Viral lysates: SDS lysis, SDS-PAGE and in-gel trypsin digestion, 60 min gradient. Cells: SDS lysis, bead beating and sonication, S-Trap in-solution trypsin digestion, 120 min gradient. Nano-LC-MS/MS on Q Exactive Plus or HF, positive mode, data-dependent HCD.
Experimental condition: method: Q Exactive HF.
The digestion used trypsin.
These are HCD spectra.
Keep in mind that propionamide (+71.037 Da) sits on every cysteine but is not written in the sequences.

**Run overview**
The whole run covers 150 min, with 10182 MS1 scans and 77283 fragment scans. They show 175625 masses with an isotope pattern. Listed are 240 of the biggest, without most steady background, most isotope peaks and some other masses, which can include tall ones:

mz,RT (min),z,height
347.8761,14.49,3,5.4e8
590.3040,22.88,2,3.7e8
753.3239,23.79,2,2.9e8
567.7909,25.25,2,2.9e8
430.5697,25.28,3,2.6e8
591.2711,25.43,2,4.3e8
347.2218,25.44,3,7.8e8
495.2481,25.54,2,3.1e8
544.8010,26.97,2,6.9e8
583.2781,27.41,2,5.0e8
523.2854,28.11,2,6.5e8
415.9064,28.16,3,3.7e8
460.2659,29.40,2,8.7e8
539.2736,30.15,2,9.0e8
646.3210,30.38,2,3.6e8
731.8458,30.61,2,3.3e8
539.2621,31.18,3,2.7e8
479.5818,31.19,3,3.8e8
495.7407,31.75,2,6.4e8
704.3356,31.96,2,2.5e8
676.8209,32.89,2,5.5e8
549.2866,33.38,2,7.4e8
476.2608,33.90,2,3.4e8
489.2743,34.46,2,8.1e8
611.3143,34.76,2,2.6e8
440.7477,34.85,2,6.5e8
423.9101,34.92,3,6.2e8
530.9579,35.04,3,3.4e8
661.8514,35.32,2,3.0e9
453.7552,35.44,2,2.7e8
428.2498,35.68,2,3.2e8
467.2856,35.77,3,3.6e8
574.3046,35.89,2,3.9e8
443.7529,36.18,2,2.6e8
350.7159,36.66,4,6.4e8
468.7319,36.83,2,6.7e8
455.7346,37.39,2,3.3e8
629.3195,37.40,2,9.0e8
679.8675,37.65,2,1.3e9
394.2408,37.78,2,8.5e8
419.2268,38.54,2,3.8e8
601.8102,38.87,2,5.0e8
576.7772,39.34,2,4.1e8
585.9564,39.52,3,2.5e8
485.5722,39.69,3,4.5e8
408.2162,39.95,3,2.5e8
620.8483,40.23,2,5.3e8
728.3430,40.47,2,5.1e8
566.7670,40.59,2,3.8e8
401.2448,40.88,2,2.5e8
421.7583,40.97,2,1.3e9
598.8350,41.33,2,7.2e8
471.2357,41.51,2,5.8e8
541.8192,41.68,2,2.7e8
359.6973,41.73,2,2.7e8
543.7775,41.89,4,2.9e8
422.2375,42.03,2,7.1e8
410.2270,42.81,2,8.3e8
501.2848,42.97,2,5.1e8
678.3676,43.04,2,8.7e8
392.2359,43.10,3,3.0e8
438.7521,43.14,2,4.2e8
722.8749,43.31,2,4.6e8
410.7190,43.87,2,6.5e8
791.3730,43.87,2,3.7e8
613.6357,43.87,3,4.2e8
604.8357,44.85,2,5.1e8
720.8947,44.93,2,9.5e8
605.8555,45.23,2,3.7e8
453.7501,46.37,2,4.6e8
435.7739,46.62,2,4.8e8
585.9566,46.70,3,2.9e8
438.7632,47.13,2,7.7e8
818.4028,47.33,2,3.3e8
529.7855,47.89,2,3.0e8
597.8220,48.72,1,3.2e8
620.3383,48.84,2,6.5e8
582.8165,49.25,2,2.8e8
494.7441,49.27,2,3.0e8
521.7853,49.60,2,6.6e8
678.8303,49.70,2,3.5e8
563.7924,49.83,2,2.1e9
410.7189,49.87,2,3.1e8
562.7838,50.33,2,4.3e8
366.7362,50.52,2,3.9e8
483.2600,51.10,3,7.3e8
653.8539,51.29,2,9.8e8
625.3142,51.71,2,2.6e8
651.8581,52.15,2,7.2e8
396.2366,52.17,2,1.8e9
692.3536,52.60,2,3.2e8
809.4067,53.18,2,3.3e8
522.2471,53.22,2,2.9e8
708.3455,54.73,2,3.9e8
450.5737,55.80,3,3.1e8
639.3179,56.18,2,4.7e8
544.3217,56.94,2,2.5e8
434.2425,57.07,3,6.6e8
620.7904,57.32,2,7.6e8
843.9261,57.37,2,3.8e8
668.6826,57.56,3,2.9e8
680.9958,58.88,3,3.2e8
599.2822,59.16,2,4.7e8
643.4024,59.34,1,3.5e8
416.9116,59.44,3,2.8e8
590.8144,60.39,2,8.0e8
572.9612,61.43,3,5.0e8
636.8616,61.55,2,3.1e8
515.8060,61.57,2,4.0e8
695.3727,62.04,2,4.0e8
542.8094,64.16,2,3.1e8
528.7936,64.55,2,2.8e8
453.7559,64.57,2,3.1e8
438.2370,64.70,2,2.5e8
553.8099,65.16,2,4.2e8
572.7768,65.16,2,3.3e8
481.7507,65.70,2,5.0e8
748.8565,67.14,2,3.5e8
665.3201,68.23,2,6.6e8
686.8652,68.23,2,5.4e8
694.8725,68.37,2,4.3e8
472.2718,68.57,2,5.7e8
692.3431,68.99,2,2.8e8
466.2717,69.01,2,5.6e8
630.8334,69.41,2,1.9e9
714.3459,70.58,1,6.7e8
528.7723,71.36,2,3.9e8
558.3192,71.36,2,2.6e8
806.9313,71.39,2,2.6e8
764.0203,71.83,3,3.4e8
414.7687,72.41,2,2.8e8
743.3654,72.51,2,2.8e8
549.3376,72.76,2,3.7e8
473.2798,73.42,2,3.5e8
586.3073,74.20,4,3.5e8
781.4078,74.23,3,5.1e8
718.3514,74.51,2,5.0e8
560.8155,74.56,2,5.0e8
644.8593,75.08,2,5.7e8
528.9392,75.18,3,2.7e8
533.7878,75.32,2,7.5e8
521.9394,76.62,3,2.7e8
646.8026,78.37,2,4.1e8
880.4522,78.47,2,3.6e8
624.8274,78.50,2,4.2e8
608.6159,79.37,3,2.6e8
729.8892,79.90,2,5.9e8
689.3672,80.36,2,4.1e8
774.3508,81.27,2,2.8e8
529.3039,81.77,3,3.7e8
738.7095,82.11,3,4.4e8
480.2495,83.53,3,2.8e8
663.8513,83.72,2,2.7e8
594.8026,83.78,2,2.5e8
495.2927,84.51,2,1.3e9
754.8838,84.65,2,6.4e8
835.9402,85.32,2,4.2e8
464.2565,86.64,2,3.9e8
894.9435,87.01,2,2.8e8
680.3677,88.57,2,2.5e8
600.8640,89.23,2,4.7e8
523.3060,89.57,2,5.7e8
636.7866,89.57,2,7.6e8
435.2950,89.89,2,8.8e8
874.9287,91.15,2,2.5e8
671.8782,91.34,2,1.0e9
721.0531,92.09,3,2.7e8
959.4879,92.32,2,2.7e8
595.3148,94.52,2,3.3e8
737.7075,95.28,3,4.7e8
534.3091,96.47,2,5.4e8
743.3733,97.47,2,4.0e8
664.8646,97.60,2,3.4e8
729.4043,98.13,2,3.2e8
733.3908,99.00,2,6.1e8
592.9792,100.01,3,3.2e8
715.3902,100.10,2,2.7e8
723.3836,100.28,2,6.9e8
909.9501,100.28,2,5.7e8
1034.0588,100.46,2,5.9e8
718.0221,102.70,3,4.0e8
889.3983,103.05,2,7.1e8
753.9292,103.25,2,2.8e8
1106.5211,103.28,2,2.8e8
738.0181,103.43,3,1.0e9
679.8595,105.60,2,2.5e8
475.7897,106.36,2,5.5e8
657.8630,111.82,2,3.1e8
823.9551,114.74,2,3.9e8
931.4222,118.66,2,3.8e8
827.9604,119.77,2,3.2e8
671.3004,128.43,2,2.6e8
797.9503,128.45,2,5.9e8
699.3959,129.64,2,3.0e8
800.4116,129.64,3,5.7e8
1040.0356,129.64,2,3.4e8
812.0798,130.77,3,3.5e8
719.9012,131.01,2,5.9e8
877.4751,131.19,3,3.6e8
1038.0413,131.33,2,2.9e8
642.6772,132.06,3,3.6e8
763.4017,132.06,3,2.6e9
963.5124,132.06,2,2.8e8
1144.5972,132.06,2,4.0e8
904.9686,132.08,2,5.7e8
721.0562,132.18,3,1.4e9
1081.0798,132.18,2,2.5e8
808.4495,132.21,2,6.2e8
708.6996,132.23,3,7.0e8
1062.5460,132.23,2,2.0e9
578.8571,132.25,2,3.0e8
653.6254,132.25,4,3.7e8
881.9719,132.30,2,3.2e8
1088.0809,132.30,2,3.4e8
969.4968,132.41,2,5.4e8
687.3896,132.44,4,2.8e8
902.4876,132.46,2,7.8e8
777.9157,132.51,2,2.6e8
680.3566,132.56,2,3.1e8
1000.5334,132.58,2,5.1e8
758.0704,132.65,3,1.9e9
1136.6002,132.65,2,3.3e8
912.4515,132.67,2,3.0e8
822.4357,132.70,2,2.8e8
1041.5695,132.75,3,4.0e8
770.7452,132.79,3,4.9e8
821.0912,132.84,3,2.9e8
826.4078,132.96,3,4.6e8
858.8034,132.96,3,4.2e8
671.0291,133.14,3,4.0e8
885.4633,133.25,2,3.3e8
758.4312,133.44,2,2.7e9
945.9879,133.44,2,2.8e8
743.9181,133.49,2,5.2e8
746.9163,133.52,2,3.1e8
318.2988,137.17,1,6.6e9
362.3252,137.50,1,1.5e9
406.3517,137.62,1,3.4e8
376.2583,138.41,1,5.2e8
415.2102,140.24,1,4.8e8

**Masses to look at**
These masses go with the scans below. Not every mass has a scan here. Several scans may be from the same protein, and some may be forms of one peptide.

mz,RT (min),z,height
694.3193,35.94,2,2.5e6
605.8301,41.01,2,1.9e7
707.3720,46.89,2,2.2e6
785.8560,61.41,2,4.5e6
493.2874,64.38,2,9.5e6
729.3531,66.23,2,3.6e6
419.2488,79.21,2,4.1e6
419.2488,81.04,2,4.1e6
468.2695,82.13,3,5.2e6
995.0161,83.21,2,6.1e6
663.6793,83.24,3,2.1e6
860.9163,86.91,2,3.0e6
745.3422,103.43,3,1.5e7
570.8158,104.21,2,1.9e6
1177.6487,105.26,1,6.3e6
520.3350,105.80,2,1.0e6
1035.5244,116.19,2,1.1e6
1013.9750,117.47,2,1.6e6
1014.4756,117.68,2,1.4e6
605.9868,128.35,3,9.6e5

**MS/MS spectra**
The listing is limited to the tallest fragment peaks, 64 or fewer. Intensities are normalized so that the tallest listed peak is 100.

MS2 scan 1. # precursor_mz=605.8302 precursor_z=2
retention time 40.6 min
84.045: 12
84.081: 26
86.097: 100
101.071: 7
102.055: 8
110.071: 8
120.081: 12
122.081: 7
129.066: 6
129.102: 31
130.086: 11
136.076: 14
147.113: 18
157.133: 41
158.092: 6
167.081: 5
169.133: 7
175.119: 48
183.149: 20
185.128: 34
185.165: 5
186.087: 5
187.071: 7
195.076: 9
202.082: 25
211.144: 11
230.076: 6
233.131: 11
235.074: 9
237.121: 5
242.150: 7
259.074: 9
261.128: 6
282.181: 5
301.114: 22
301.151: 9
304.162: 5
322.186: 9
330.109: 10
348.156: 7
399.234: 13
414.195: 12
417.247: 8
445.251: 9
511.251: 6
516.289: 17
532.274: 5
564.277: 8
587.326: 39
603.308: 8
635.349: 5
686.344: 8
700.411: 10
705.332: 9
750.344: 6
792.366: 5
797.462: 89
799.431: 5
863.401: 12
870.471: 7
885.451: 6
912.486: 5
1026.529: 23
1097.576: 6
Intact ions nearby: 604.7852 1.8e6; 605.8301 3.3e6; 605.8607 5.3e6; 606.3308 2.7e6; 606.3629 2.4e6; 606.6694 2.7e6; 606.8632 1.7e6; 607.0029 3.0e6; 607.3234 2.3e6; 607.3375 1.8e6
Fragment annotation: none
Leading candidate: no peptide assigned

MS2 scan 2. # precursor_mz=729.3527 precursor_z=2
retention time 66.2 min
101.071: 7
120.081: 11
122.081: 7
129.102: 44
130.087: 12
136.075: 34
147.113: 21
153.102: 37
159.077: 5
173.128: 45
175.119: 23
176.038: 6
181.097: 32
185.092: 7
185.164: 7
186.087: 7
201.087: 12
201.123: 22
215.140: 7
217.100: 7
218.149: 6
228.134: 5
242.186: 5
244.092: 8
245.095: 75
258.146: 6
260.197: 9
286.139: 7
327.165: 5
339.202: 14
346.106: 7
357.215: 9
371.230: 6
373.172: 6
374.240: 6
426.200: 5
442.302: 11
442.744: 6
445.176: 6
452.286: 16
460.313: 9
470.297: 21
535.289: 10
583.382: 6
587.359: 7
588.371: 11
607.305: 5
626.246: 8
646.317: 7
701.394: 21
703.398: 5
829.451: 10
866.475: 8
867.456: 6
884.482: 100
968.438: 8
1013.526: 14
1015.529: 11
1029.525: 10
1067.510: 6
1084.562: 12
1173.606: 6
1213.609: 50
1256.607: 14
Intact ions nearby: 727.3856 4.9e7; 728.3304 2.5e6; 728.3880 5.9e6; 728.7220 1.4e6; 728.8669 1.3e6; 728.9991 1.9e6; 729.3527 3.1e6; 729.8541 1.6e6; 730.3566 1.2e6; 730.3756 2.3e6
Fragment annotation: 147.113 [y1 +K], 374.240 [y3 +QV], 588.371 [y5 +TL], 703.398 [y6 +D], 1029.525 [y8 +YY], 1213.609 [y10 +PS], 607.305 [y10++], 245.095 [b2 +PM[Oxidation]], 129.102 [y1-H2O], 130.087 [y1-NH3], 357.215 [y3-NH3], 470.297 [y4-NH3], 181.097 [b2-CH4SO], 217.100 [a2], 626.246 [internal-PSYYD], 101.071 [imm. Q], 136.075 [imm. Y]
Leading candidate: PM[Oxidation]PSYYDTLQVK (85%); P[Oxidation]MPSYYDTLQVK (10%)
The fragments leave the site open.
From: J domain-containing protein (PANT1444_LOCUS421, A0A7S0DVI6, Phaeocystis antarctica)

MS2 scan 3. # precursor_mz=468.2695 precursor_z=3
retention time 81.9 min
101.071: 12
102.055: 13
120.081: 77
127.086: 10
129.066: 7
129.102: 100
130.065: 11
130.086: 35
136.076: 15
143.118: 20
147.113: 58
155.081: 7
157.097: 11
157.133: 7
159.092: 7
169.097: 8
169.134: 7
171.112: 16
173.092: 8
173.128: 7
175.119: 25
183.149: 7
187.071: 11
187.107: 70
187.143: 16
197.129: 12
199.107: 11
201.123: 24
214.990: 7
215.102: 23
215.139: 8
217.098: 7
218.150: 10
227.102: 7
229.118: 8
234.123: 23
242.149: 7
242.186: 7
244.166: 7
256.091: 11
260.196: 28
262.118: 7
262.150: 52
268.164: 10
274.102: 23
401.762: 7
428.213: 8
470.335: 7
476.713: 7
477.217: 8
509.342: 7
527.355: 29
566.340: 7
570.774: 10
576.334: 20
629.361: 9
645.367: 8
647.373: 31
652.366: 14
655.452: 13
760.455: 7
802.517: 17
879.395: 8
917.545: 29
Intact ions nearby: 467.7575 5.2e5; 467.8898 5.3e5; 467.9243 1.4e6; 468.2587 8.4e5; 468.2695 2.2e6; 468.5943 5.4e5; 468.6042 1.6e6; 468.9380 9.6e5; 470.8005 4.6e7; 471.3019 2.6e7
Fragment annotation: 147.113 [y1 +K], 260.196 [y2 +L], 187.143 [y3++ +I], 470.335 [y4 +P], 527.355 [y5 +G], 655.452 [y6 +K], 802.517 [y7 +F], 401.762 [y7++], 917.545 [y8 +D], 566.340 [y10++ +TL], 652.366 [y12++ +GD], 157.097 [b2 +VG], 130.086 [y1-NH3], 242.186 [y2-H2O], 129.102 [a2], 127.086 [internal-GP-CO], 155.081 [internal-GP], 197.129 [internal-TL-H2O], 201.123 [internal-LD-CO], 215.139 [internal-TL], 229.118 [internal-LD], 256.091 [internal-GDT-H2O], 268.164 [internal-GPI], 274.102 [internal-GDT], 120.081 [imm. F]
Leading candidate: VGDTLDFKGPILK (99%)
From: cytochrome-b5 reductase (PANT1444_LOCUS10123, A0A7S0EMP4, Phaeocystis antarctica)

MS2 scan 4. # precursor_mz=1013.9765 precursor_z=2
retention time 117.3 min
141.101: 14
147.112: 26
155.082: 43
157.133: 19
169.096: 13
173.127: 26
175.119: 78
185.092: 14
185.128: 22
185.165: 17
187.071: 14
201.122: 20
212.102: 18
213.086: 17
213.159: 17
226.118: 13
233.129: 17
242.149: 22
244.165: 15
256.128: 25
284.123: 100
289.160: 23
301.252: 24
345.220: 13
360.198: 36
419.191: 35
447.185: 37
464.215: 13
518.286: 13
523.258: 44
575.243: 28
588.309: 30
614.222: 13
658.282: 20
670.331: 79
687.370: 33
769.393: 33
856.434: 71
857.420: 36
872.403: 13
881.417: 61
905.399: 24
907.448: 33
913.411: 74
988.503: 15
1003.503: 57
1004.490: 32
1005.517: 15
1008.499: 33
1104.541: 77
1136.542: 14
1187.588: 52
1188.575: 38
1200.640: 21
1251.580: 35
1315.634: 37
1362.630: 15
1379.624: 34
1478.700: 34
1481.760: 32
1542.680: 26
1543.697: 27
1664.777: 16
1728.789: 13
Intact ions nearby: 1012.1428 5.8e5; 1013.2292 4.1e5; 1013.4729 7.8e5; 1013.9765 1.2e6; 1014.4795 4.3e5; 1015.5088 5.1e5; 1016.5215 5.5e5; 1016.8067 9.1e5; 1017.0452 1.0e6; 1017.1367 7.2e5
Fragment annotation: 175.119 [y1 +R], 289.160 [y2 +N], 360.198 [y3 +A], 523.258 [y4 +Y], 670.331 [y5 +F], 769.393 [y6 +V], 856.434 [y7 +S], 1003.503 [y8 +F], 1104.541 [y9 +T], 1251.580 [y10 +M[Oxidation]], 1379.624 [y11 +Q], 1542.680 [y12 +Y], 1728.789 [y14 +GE], 913.411 [y15++ +P], 201.122 [b2 +LS], 1315.634 [y11-CH4SO], 1362.630 [y11-NH3], 1478.700 [y12-CH4SO], 881.417 [y15-CH4SO++], 173.127 [a2], 284.123 [internal-PGE], 447.185 [internal-PGEY], 575.243 [internal-PGEYQ]
Leading candidate: LSPGEYQM[Oxidation]TFSVFYANR at M+1 (99%)
From: Translocon-associated protein subunit alpha (PANT1444_LOCUS7223, A0A7S0EDI2, Phaeocystis antarctica)

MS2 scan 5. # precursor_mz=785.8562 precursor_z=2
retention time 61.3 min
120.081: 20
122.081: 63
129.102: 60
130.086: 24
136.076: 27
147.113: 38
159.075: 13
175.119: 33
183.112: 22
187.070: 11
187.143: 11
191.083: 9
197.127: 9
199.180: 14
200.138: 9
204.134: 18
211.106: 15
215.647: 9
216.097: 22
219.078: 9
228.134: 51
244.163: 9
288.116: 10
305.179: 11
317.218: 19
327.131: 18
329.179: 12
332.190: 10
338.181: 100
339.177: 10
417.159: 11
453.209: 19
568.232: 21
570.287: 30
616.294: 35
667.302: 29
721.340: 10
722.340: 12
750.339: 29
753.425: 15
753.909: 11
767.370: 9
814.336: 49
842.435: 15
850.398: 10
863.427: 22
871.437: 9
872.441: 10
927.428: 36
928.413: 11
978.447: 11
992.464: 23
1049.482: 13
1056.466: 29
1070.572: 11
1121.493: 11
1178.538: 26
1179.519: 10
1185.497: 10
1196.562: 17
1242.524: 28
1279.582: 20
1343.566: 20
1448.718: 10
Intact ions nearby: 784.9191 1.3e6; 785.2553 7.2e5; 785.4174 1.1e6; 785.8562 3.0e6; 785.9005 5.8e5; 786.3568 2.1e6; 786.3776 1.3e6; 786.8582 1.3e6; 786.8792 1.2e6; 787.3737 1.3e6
Fragment annotation: 175.119 [y1 +R], 338.181 [y2 +Y], 453.209 [y3 +D], 568.232 [y4 +D], 667.302 [y5 +V], 814.336 [y6 +M[Oxidation]], 927.428 [y7 +I], 1056.466 [y8 +E], 1185.497 [y9 +E], 1242.524 [y10 +G], 1343.566 [y11 +T], 228.134 [b2 +LN], 329.179 [b3 +T], 750.339 [y6-CH4SO], 863.427 [y7-CH4SO], 992.464 [y8-CH4SO], 1279.582 [y11-CH4SO], 211.106 [b2-NH3], 200.138 [a2], 288.116 [internal-TGE], 417.159 [internal-TGEE], 136.076 [imm. Y]
Leading candidate: LNTGEEIM[Oxidation]VDDYR (99%)
From: Dolichyl-diphosphooligosaccharide--protein glycotransferase (PANT1444_LOCUS18595, A0A7S0HZT1, Phaeocystis antarctica)

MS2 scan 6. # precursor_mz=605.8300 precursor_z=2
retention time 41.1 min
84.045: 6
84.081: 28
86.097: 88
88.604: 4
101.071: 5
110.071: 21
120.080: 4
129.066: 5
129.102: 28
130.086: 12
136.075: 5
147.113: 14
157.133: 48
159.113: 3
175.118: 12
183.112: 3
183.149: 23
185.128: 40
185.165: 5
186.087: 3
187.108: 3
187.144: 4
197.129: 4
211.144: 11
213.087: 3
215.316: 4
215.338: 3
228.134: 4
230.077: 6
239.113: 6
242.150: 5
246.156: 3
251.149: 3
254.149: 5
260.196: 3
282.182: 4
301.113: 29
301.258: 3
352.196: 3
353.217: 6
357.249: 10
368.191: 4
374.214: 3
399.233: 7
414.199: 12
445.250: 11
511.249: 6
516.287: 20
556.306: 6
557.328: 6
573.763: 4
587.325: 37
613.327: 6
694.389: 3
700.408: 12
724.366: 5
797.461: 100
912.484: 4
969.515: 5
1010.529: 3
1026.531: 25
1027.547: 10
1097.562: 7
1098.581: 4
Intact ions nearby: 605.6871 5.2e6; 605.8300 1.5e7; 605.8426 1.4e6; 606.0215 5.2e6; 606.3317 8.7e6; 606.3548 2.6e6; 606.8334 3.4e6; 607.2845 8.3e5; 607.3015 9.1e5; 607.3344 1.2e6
Fragment annotation: none
Leading candidate: not identified

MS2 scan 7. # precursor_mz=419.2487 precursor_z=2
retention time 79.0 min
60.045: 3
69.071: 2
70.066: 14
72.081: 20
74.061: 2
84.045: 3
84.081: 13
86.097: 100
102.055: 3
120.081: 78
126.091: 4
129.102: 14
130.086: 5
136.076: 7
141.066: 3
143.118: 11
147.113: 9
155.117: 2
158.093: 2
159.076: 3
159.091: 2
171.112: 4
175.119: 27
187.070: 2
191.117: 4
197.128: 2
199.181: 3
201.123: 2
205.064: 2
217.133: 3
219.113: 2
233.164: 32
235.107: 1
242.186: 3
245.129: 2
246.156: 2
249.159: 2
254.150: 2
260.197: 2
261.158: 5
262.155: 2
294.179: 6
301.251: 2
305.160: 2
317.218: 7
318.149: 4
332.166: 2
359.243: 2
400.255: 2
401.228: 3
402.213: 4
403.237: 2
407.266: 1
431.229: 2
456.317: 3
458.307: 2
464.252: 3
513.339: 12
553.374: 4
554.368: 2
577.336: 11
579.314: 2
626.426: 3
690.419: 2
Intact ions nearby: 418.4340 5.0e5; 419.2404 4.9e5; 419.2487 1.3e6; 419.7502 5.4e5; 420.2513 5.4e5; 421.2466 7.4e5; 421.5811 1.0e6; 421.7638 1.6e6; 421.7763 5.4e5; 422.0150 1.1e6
Fragment annotation: 147.113 [y1 +K], 260.197 [y2 +L], 317.218 [y3 +G], 464.252 [y4 +M[Oxidation]], 577.336 [y5 +L], 690.419 [y6 +L], 261.158 [b2 +FL], 129.102 [y1-H2O], 130.086 [y1-NH3], 242.186 [y2-H2O], 400.255 [y4-CH4SO], 513.339 [y5-CH4SO], 626.426 [y6-CH4SO], 233.164 [a2], 143.118 [internal-GL-CO], 171.112 [internal-GL], 205.064 [internal-M[Oxidation]G], 318.149 [internal-LM[Oxidation]G], 431.229 [internal-LLM[Oxidation]G], 84.081 [imm. K-NH3], 86.097 [imm. L/I], 120.081 [imm. F]
Leading candidate: FLLM[Oxidation]GLK (99%)
From: valine--tRNA ligase (PANT1444_LOCUS8774, A0A7S0HG63, Phaeocystis antarctica)

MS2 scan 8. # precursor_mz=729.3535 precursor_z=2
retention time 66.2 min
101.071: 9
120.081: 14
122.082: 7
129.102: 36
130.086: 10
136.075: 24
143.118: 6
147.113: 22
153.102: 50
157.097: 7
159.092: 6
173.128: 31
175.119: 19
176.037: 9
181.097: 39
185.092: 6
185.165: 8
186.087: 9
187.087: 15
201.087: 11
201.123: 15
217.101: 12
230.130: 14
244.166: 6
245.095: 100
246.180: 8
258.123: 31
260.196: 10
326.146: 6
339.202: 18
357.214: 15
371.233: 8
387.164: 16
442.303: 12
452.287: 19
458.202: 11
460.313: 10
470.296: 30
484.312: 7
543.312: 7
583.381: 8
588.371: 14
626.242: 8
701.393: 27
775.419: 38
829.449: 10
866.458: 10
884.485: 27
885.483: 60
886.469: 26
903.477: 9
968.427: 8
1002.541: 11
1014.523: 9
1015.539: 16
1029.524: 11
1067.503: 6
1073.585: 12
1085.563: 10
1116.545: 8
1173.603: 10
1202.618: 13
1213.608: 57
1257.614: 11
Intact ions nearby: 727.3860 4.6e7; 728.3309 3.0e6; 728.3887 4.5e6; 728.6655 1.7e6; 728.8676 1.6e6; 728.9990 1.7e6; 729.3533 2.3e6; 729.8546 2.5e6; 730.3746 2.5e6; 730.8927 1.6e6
The same precursor as scan 2 and at about the same time. Recurring here: that scan's b2, y1, y5, y8 and y10.
Fragment annotation: 147.113 [y1 +K], 246.180 [y2 +V], 588.371 [y5 +TLQ], 866.458 [y7 +YD], 1029.524 [y8 +Y], 1213.608 [y10 +PS], 245.095 [b2 +PM[Oxidation]], 129.102 [y1-H2O], 130.086 [y1-NH3], 357.214 [y3-NH3], 470.296 [y4-NH3], 181.097 [b2-CH4SO], 217.101 [a2], 626.242 [internal-PSYYD], 101.071 [imm. Q], 136.075 [imm. Y]
Leading candidate: PM[Oxidation]PSYYDTLQVK (90%); P[Oxidation]MPSYYDTLQVK (10%)
The fragments leave the site open.
From: J domain-containing protein (PANT1444_LOCUS421, A0A7S0DVI6, Phaeocystis antarctica)

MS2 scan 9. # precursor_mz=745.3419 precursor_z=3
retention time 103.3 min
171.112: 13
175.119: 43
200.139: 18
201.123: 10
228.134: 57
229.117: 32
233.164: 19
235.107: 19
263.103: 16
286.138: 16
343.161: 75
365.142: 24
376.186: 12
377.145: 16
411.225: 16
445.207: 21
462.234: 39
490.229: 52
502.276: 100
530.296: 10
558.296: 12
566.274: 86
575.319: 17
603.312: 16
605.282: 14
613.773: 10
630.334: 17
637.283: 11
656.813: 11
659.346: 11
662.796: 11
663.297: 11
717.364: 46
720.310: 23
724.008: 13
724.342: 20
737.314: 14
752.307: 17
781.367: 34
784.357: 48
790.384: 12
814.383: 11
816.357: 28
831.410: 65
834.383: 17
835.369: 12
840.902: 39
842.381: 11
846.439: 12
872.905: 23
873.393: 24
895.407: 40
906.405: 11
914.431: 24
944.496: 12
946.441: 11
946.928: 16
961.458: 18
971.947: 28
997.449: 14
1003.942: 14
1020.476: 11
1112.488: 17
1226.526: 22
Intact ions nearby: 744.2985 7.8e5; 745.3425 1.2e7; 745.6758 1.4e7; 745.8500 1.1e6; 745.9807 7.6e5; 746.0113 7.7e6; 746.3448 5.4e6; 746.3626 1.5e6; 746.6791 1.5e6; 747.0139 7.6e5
Fragment annotation: none
Leading candidate: unidentified

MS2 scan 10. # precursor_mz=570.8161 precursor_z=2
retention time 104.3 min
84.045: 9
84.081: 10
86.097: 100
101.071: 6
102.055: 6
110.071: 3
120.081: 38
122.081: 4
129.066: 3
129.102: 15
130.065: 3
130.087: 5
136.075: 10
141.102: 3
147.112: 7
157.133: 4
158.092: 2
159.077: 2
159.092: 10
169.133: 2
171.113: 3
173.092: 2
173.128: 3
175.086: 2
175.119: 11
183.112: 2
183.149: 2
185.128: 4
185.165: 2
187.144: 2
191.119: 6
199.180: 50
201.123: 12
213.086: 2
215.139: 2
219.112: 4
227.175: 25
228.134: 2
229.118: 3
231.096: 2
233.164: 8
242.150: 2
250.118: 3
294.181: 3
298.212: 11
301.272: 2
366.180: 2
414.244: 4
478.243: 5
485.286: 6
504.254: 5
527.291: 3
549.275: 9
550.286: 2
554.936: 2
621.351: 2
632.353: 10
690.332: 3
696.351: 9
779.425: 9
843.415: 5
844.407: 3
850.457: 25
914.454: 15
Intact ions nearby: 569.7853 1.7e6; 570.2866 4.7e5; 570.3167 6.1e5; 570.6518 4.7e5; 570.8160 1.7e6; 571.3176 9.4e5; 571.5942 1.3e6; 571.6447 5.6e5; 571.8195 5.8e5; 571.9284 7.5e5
Fragment annotation: 175.119 [y1 +R], 478.243 [y4 +GVM[Oxidation]], 549.275 [y5 +A], 696.351 [y6 +F], 843.415 [y7 +F], 914.454 [y8 +A], 227.175 [b2 +LI], 298.212 [b3 +A], 158.092 [y1-NH3], 414.244 [y4-CH4SO], 485.286 [y5-CH4SO], 632.353 [y6-CH4SO], 850.457 [y8-CH4SO], 199.180 [a2], 101.071 [internal-AG-CO], 129.066 [internal-AG], 157.133 [internal-IA-CO], 185.128 [internal-IA], 191.119 [internal-AF-CO], 219.112 [internal-AF], 228.134 [internal-AGV], 366.180 [internal-AFF], 86.097 [imm. L/I], 120.081 [imm. F]
Leading candidate: LIAFFAGVM[Oxidation]R (85%); something else (15%)
From: Uncharacterized protein (PANT1444_LOCUS4141, A0A7S0HD64, Phaeocystis antarctica)

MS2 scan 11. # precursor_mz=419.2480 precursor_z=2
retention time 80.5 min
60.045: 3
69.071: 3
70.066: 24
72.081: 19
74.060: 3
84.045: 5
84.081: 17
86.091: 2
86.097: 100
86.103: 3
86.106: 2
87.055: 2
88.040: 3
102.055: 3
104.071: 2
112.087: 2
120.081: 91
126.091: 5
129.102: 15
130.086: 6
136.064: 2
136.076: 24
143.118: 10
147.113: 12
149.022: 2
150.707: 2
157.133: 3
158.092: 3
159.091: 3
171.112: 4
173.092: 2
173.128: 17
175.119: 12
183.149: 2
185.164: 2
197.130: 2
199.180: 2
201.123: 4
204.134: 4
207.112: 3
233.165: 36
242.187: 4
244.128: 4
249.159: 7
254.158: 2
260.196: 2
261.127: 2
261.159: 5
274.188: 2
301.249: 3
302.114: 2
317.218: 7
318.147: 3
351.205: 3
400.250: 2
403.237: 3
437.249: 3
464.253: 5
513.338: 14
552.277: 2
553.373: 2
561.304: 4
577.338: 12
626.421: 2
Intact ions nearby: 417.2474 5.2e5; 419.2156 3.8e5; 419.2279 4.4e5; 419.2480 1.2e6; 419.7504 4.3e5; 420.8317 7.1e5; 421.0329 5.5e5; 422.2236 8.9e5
The same precursor as scan 7. The peaks in common include scan 7's b2, y1, y2, y3, y4 and y5.
Fragment annotation: 147.113 [y1 +K], 260.196 [y2 +L], 317.218 [y3 +G], 464.253 [y4 +M[Oxidation]], 577.338 [y5 +L], 261.159 [b2 +FL], 129.102 [y1-H2O], 130.086 [y1-NH3], 242.187 [y2-H2O], 513.338 [y5-CH4SO], 626.421 [y6-CH4SO], 233.165 [a2], 143.118 [internal-GL-CO], 171.112 [internal-GL], 261.127 [internal-LM[Oxidation]], 318.147 [internal-LM[Oxidation]G], 84.081 [imm. K-NH3], 86.097 [imm. L/I], 120.081 [imm. F]
Leading candidate: FLLM[Oxidation]GLK (99%)
From: valine--tRNA ligase (PANT1444_LOCUS8774, A0A7S0HG63, Phaeocystis antarctica)

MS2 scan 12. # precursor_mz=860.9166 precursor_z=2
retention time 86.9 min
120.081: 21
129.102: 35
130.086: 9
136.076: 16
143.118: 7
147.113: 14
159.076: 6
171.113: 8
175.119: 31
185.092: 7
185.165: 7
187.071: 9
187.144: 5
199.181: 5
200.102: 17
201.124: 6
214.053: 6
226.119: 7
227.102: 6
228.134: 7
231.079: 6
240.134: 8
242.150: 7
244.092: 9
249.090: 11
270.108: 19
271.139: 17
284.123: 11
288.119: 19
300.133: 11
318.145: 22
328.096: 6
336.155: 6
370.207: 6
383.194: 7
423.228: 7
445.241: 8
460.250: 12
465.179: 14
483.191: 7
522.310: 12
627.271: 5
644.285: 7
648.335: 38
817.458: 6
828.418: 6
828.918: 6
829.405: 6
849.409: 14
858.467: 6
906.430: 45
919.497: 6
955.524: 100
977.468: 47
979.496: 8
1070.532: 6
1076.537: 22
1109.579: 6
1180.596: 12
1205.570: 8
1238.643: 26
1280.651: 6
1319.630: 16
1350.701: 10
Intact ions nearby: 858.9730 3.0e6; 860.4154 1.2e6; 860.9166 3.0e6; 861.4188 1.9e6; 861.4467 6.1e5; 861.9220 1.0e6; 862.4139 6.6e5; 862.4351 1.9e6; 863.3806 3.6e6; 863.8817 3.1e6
Fragment annotation: 175.119 [y1 +R], 460.250 [y4 +GLD], 849.409 [y7 +PYE], 906.430 [y8 +G], 977.468 [y9 +A], 1076.537 [y10 +V], 1205.570 [y11 +E], 1319.630 [y12 +N], 187.071 [b2 +DA], 288.119 [b3 +T], 644.285 [b6 +LNE], 270.108 [b3-H2O], 383.194 [b4-H2O], 159.076 [a2], 226.119 [internal-AGP], 228.134 [internal-VAG], 318.145 [internal-GPY], 136.076 [imm. Y]
Leading candidate: DATLNEVAGPYEGLDR at M+1 (99%)
From: valine--tRNA ligase (PANT1444_LOCUS8774, A0A7S0HG63, Phaeocystis antarctica)

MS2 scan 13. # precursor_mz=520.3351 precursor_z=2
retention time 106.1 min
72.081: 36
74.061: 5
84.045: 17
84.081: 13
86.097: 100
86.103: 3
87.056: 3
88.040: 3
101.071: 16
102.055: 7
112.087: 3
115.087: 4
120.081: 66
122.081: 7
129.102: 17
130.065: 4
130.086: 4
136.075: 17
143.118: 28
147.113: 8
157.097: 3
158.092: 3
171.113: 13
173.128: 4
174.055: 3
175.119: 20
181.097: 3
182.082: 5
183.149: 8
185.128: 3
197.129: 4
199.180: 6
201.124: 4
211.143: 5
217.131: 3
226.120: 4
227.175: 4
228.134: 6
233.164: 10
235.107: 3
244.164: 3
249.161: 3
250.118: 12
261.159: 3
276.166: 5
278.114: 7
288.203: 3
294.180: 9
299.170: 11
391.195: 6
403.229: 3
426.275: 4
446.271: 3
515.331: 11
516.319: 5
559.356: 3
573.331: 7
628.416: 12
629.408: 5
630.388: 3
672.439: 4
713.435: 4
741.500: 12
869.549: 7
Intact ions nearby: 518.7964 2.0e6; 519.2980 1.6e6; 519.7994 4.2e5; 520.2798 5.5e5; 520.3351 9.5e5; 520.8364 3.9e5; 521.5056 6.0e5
Fragment annotation: 175.119 [y1 +R], 288.203 [y2 +L], 515.331 [y4 +NI], 628.416 [y5 +I], 741.500 [y6 +L], 869.549 [y7 +Q], 171.113 [b2 +AV], 299.170 [b3 +Q], 158.092 [y1-NH3], 143.118 [a2], 199.180 [internal-LI-CO], 227.175 [internal-LI], 228.134 [internal-VQ], 72.081 [imm. V], 84.045 [imm. Q-NH3], 86.097 [imm. L/I], 87.056 [imm. N], 101.071 [imm. Q], 112.087 [imm. R-NH3]
Leading candidate: AVQLINILR (99%)
From: 15-cis-phytoene synthase (PANT1444_LOCUS20567, A0A7S0I4T1, Phaeocystis antarctica)

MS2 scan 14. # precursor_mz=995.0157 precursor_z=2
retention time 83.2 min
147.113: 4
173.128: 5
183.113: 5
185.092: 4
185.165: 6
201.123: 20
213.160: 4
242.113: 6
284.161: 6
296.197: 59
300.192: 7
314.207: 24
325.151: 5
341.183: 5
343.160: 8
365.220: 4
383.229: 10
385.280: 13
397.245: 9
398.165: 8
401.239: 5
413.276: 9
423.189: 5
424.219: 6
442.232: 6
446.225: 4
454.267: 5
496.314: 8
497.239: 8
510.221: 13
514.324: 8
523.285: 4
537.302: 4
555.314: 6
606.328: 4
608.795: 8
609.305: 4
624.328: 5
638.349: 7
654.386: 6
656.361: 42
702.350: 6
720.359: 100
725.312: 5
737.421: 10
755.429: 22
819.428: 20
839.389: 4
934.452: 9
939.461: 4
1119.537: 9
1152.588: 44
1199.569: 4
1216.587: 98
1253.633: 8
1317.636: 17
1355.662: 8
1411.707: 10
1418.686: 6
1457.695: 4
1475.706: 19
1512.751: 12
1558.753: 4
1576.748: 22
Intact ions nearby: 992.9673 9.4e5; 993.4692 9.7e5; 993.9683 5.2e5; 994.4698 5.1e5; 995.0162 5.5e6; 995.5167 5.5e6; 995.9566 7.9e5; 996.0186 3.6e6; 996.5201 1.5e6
Fragment annotation: 147.113 [y1 +K], 423.189 [y3 +M[Oxidation]E], 510.221 [y4 +S], 720.359 [y6 +PL], 819.428 [y7 +V], 934.452 [y8 +D], 1119.537 [y10 +GQ], 1216.587 [y11 +P], 608.795 [y11++], 1317.636 [y12 +T], 1418.686 [y13 +T], 1475.706 [y14 +G], 1576.748 [y15 +T], 201.123 [b2 +LS], 314.207 [b3 +L], 413.276 [b4 +V], 514.324 [b5 +T], 446.225 [y4-CH4SO], 656.361 [y6-CH4SO], 702.350 [y6-H2O], 1199.569 [y11-NH3], 1253.633 [y12-CH4SO], 1411.707 [y14-CH4SO], 1457.695 [y14-H2O], 1512.751 [y15-CH4SO], 1558.753 [y15-H2O], 183.113 [b2-H2O], 296.197 [b3-H2O], 496.314 [b5-H2O], 654.386 [b7-H2O], 755.429 [b8-H2O], 1152.588 [b12-H2O], 173.128 [a2], 385.280 [a4], 185.165 [internal-LV-CO], 213.160 [internal-LV], 300.192 [internal-SLV], 343.160 [internal-QDV], 397.245 [internal-VPLS], 398.165 [internal-PGQD], 401.239 [internal-SLVT], 497.239 [internal-PGQDV]
Leading candidate: LSLVTGTTPGQDVPLSM[Oxidation]EK (99%)
From: valine--tRNA ligase (PANT1444_LOCUS8774, A0A7S0HG63, Phaeocystis antarctica)

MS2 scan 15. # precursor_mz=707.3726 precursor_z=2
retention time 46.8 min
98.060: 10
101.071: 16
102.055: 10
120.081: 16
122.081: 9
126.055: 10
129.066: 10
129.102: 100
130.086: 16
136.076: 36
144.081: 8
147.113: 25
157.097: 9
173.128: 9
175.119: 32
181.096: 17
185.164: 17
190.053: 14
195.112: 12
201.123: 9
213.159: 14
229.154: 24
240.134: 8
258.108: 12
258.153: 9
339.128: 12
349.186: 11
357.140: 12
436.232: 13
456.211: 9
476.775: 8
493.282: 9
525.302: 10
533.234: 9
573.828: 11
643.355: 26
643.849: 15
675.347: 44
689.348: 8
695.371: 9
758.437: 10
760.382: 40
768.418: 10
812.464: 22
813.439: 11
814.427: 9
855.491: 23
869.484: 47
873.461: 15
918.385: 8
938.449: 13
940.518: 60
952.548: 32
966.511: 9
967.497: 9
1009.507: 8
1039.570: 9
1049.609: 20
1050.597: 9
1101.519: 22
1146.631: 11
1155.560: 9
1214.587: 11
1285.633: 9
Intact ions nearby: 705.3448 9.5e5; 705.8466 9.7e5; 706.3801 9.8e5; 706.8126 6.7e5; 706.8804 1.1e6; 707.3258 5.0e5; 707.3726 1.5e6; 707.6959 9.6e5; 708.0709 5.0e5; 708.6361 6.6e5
Fragment annotation: 147.113 [y1 +K], 695.371 [y7], 938.449 [y9 +DQ], 1101.519 [y10 +Y], 1214.587 [y11 +I], 1285.633 [y12 +A], 129.102 [y1-H2O], 130.086 [y1-NH3], 101.071 [imm. Q], 136.076 [imm. Y]
Leading candidate: KAIYDQYGASGLK (90%)
From: J domain-containing protein (PANT1444_LOCUS421, A0A7S0DVI6, Phaeocystis antarctica)

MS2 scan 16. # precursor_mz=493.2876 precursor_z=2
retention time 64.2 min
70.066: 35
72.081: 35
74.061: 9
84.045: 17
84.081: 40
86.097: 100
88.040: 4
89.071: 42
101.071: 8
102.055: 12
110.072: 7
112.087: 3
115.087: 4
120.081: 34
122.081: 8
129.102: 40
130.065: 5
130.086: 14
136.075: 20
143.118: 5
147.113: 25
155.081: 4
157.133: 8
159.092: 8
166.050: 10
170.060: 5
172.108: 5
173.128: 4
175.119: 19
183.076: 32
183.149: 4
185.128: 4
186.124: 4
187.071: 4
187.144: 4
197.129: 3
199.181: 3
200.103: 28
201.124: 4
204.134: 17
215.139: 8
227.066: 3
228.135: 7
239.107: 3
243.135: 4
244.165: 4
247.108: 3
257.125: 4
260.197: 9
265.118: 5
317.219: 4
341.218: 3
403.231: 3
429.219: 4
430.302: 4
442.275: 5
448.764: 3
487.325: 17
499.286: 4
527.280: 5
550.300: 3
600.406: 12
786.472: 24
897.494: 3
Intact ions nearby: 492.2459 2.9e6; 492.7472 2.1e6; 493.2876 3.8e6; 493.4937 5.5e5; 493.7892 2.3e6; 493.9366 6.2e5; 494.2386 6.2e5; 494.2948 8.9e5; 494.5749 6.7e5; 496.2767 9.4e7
Fragment annotation: 147.113 [y1 +K], 260.197 [y2 +L], 430.302 [y4 +GL], 487.325 [y5 +G], 244.165 [y5++], 600.406 [y6 +L], 786.472 [y8 +GE], 200.103 [b2 +AQ], 257.125 [b3 +G], 129.102 [y1-H2O], 130.086 [y1-NH3], 448.764 [y9-H2O++], 183.076 [b2-NH3], 172.108 [a2], 228.135 [internal-LGG], 341.218 [internal-LGGL], 84.045 [imm. E-H2O], 84.081 [imm. K-NH3], 86.097 [imm. L/I], 101.071 [imm. Q], 102.055 [imm. E]
Leading candidate: AQGELGGLLK (99%)
From: cytochrome-b5 reductase (PANT1444_LOCUS10123, A0A7S0EMP4, Phaeocystis antarctica)

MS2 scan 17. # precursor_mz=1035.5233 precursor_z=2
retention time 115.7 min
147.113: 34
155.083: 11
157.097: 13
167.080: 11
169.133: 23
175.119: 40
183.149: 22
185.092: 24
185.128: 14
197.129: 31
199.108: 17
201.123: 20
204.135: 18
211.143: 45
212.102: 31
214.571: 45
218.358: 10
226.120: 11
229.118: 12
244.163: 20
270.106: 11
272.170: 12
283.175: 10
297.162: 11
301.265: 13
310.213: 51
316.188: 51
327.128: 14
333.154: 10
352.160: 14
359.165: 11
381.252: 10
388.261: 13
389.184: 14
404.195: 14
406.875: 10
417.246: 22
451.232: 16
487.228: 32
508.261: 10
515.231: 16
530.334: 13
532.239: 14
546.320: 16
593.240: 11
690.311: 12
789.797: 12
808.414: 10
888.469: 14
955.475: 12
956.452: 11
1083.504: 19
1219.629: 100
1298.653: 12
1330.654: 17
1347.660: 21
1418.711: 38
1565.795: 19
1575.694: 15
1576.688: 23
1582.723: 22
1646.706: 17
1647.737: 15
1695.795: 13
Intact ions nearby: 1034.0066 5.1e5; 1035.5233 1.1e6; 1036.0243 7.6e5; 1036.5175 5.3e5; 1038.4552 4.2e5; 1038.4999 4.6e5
Fragment annotation: 147.113 [y1 +K], 388.261 [y4 +GAL], 546.320 [y6 +GT], 808.414 [y8 +DF], 1083.504 [y10 +QM[Oxidation]], 1575.694 [y14], 1646.706 [y15 +A], 211.143 [b2 +IP], 310.213 [b3 +V], 1582.723 [y15-CH4SO], 183.149 [a2], 1576.688 [y14 isotope]
Leading candidate: IPVIADDYVQM[Oxidation]DFGTGALK at M+1 (99%)
From: valine--tRNA ligase (PANT1444_LOCUS8774, A0A7S0HG63, Phaeocystis antarctica)

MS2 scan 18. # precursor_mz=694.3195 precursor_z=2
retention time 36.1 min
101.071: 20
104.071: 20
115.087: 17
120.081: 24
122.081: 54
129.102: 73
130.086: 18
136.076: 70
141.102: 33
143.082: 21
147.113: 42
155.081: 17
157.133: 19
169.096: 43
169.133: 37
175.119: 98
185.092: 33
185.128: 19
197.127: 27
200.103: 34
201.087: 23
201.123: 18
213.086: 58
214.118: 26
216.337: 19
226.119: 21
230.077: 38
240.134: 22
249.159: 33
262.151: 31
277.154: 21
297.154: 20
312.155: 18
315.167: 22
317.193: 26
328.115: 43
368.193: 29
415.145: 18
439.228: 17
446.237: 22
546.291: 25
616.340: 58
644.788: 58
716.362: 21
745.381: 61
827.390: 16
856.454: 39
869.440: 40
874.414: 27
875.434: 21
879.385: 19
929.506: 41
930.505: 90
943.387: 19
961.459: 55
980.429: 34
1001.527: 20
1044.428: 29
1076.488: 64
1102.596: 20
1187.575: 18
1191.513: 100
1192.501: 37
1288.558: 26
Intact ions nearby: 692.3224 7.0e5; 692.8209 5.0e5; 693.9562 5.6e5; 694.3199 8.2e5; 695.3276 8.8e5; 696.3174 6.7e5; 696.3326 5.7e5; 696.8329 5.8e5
Fragment annotation: none
Leading candidate: unknown

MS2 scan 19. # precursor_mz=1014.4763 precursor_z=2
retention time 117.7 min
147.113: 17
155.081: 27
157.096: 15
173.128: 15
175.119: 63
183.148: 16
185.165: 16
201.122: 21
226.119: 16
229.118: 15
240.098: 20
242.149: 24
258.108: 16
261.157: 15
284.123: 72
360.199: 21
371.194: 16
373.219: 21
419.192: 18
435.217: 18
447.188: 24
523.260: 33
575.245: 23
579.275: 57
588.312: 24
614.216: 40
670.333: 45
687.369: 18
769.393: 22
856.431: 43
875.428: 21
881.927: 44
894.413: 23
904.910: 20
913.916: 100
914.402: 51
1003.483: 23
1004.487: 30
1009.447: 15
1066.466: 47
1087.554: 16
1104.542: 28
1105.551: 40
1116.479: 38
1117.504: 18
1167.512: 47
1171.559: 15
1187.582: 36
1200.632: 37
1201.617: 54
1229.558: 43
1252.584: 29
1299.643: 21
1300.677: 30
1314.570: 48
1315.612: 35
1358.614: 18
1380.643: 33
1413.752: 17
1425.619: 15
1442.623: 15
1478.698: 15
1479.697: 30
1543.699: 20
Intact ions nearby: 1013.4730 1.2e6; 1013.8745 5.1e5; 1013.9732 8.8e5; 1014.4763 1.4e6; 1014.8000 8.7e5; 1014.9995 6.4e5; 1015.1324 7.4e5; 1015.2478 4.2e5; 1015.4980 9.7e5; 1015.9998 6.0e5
Fragment annotation: 175.119 [y1 +R], 360.199 [y3 +AN], 523.260 [y4 +Y], 670.333 [y5 +F], 769.393 [y6 +V], 856.431 [y7 +S], 1003.483 [y8 +F], 1104.542 [y9 +T], 201.122 [b2 +LS], 1187.582 [y10-CH4SO], 1478.698 [y12-CH4SO], 904.910 [y15-NH3++], 173.128 [a2], 1004.487 [y8 isotope], 1105.551 [y9 isotope], 1479.697 [y12-CH4SO isotope]
Leading candidate: LSPGEYQM[Oxidation]TFSVFYANR at M+2 (70%); LSP[Oxidation]GEYQMTFSVFYANR at M+2 (20%); LSPGEYQ[Deamidated]M[Oxidation]TFSVFYANR at M+1 (5%)
From: Translocon-associated protein subunit alpha (PANT1444_LOCUS7223, A0A7S0EDI2, Phaeocystis antarctica)

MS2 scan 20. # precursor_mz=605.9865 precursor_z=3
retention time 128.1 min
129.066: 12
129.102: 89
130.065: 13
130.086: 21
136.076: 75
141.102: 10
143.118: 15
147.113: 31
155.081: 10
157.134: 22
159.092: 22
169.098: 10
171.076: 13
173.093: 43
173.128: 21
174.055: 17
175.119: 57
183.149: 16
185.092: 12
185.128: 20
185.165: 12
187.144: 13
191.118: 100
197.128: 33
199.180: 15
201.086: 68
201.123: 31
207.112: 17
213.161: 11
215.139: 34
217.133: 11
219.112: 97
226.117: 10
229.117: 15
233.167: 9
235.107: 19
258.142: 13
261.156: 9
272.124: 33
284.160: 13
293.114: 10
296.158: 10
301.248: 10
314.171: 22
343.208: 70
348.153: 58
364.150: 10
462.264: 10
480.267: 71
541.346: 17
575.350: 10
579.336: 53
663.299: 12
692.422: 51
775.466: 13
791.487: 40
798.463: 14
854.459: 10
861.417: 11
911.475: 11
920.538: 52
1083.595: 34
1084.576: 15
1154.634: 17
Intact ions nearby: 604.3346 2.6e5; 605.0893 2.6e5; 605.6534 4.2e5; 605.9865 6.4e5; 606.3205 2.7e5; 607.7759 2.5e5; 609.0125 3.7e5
Fragment annotation: 175.119 [y1 +R], 343.208 [y3 +PA], 480.267 [y4 +H], 579.336 [y5 +V], 692.422 [y6 +L], 791.487 [y7 +V], 920.538 [y8 +E], 1083.595 [y9 +Y], 1154.634 [y10 +A], 219.112 [b2 +FA], 348.153 [b3 +E], 191.118 [a2], 141.102 [internal-PA-CO], 157.134 [internal-IA-CO], 169.098 [internal-PA], 173.093 [internal-AE-CO], 185.128 [internal-IA], 185.165 [internal-VL-CO], 201.086 [internal-AE], 201.123 [internal-EV-CO], 207.112 [internal-AY-CO], 213.161 [internal-VL], 229.117 [internal-EV], 235.107 [internal-AY], 272.124 [internal-AEA], 293.114 [internal-YE], 296.158 [internal-AEI-H2O], 314.171 [internal-AEI], 364.150 [internal-EAY], 136.076 [imm. Y]
Leading candidate: FAEIAEAYEVLVHPAR at M+1 (99%)
From: J domain-containing protein (PANT1444_LOCUS421, A0A7S0DVI6, Phaeocystis antarctica)

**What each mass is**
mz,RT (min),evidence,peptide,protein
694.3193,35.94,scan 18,unknown,-
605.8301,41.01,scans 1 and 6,unknown,-
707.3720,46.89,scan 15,KAIYDQYGASGLK,J domain-containing protein (A0A7S0DVI6)
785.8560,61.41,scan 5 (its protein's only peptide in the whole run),LNTGEEIM[Oxidation]VDDYR,Dolichyl-diphosphooligosaccharide--protein glycotransferase (A0A7S0HZT1) (rests on one peptide)
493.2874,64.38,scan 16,AQGELGGLLK,cytochrome-b5 reductase (A0A7S0EMP4)
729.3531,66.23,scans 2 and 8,PM[Oxidation]PSYYDTLQVK (site uncertain),J domain-containing protein (A0A7S0DVI6)
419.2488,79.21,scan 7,FLLM[Oxidation]GLK,valine--tRNA ligase (A0A7S0HG63)
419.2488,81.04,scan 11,FLLM[Oxidation]GLK,valine--tRNA ligase (A0A7S0HG63)
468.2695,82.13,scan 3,VGDTLDFKGPILK,cytochrome-b5 reductase (A0A7S0EMP4)
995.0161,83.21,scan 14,LSLVTGTTPGQDVPLSM[Oxidation]EK,valine--tRNA ligase (A0A7S0HG63)
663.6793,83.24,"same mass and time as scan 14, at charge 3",LSLVTGTTPGQDVPLSM[Oxidation]EK,valine--tRNA ligase (A0A7S0HG63)
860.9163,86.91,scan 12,DATLNEVAGPYEGLDR at M+1,valine--tRNA ligase (A0A7S0HG63)
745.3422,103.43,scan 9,unknown,-
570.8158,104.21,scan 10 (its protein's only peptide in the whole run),LIAFFAGVM[Oxidation]R,Uncharacterized protein (A0A7S0HD64) (rests on one peptide)
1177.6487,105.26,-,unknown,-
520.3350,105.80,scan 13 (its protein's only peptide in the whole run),AVQLINILR,15-cis-phytoene synthase (A0A7S0I4T1) (rests on one peptide)
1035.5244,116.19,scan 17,IPVIADDYVQM[Oxidation]DFGTGALK at M+1,valine--tRNA ligase (A0A7S0HG63)
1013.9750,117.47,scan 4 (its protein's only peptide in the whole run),LSPGEYQM[Oxidation]TFSVFYANR at M+1,Translocon-associated protein subunit alpha (A0A7S0EDI2) (rests on one peptide)
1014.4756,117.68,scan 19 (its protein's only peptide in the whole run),LSPGEYQM[Oxidation]TFSVFYANR at M+2 (modification uncertain),Translocon-associated protein subunit alpha (A0A7S0EDI2) (rests on one peptide)
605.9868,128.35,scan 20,FAEIAEAYEVLVHPAR at M+1,J domain-containing protein (A0A7S0DVI6)

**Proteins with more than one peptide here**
- Scans 2, 8, 15 and 20: 3 peptides of J domain-containing protein (PANT1444_LOCUS421, A0A7S0DVI6, Phaeocystis antarctica). These scans cover residues 15-26 and 62-90 of its 161 residues.
- Scans 3 and 16: 2 peptides of cytochrome-b5 reductase (PANT1444_LOCUS10123, A0A7S0EMP4, Phaeocystis antarctica). These scans cover residues 151-163 and 295-304 of its 316 residues.
- Scans 7, 11, 12, 14 and 17: 4 peptides of valine--tRNA ligase (PANT1444_LOCUS8774, A0A7S0HG63, Phaeocystis antarctica). These scans cover residues 369-387, 414-429, 679-697 and 714-720 of its 828 residues.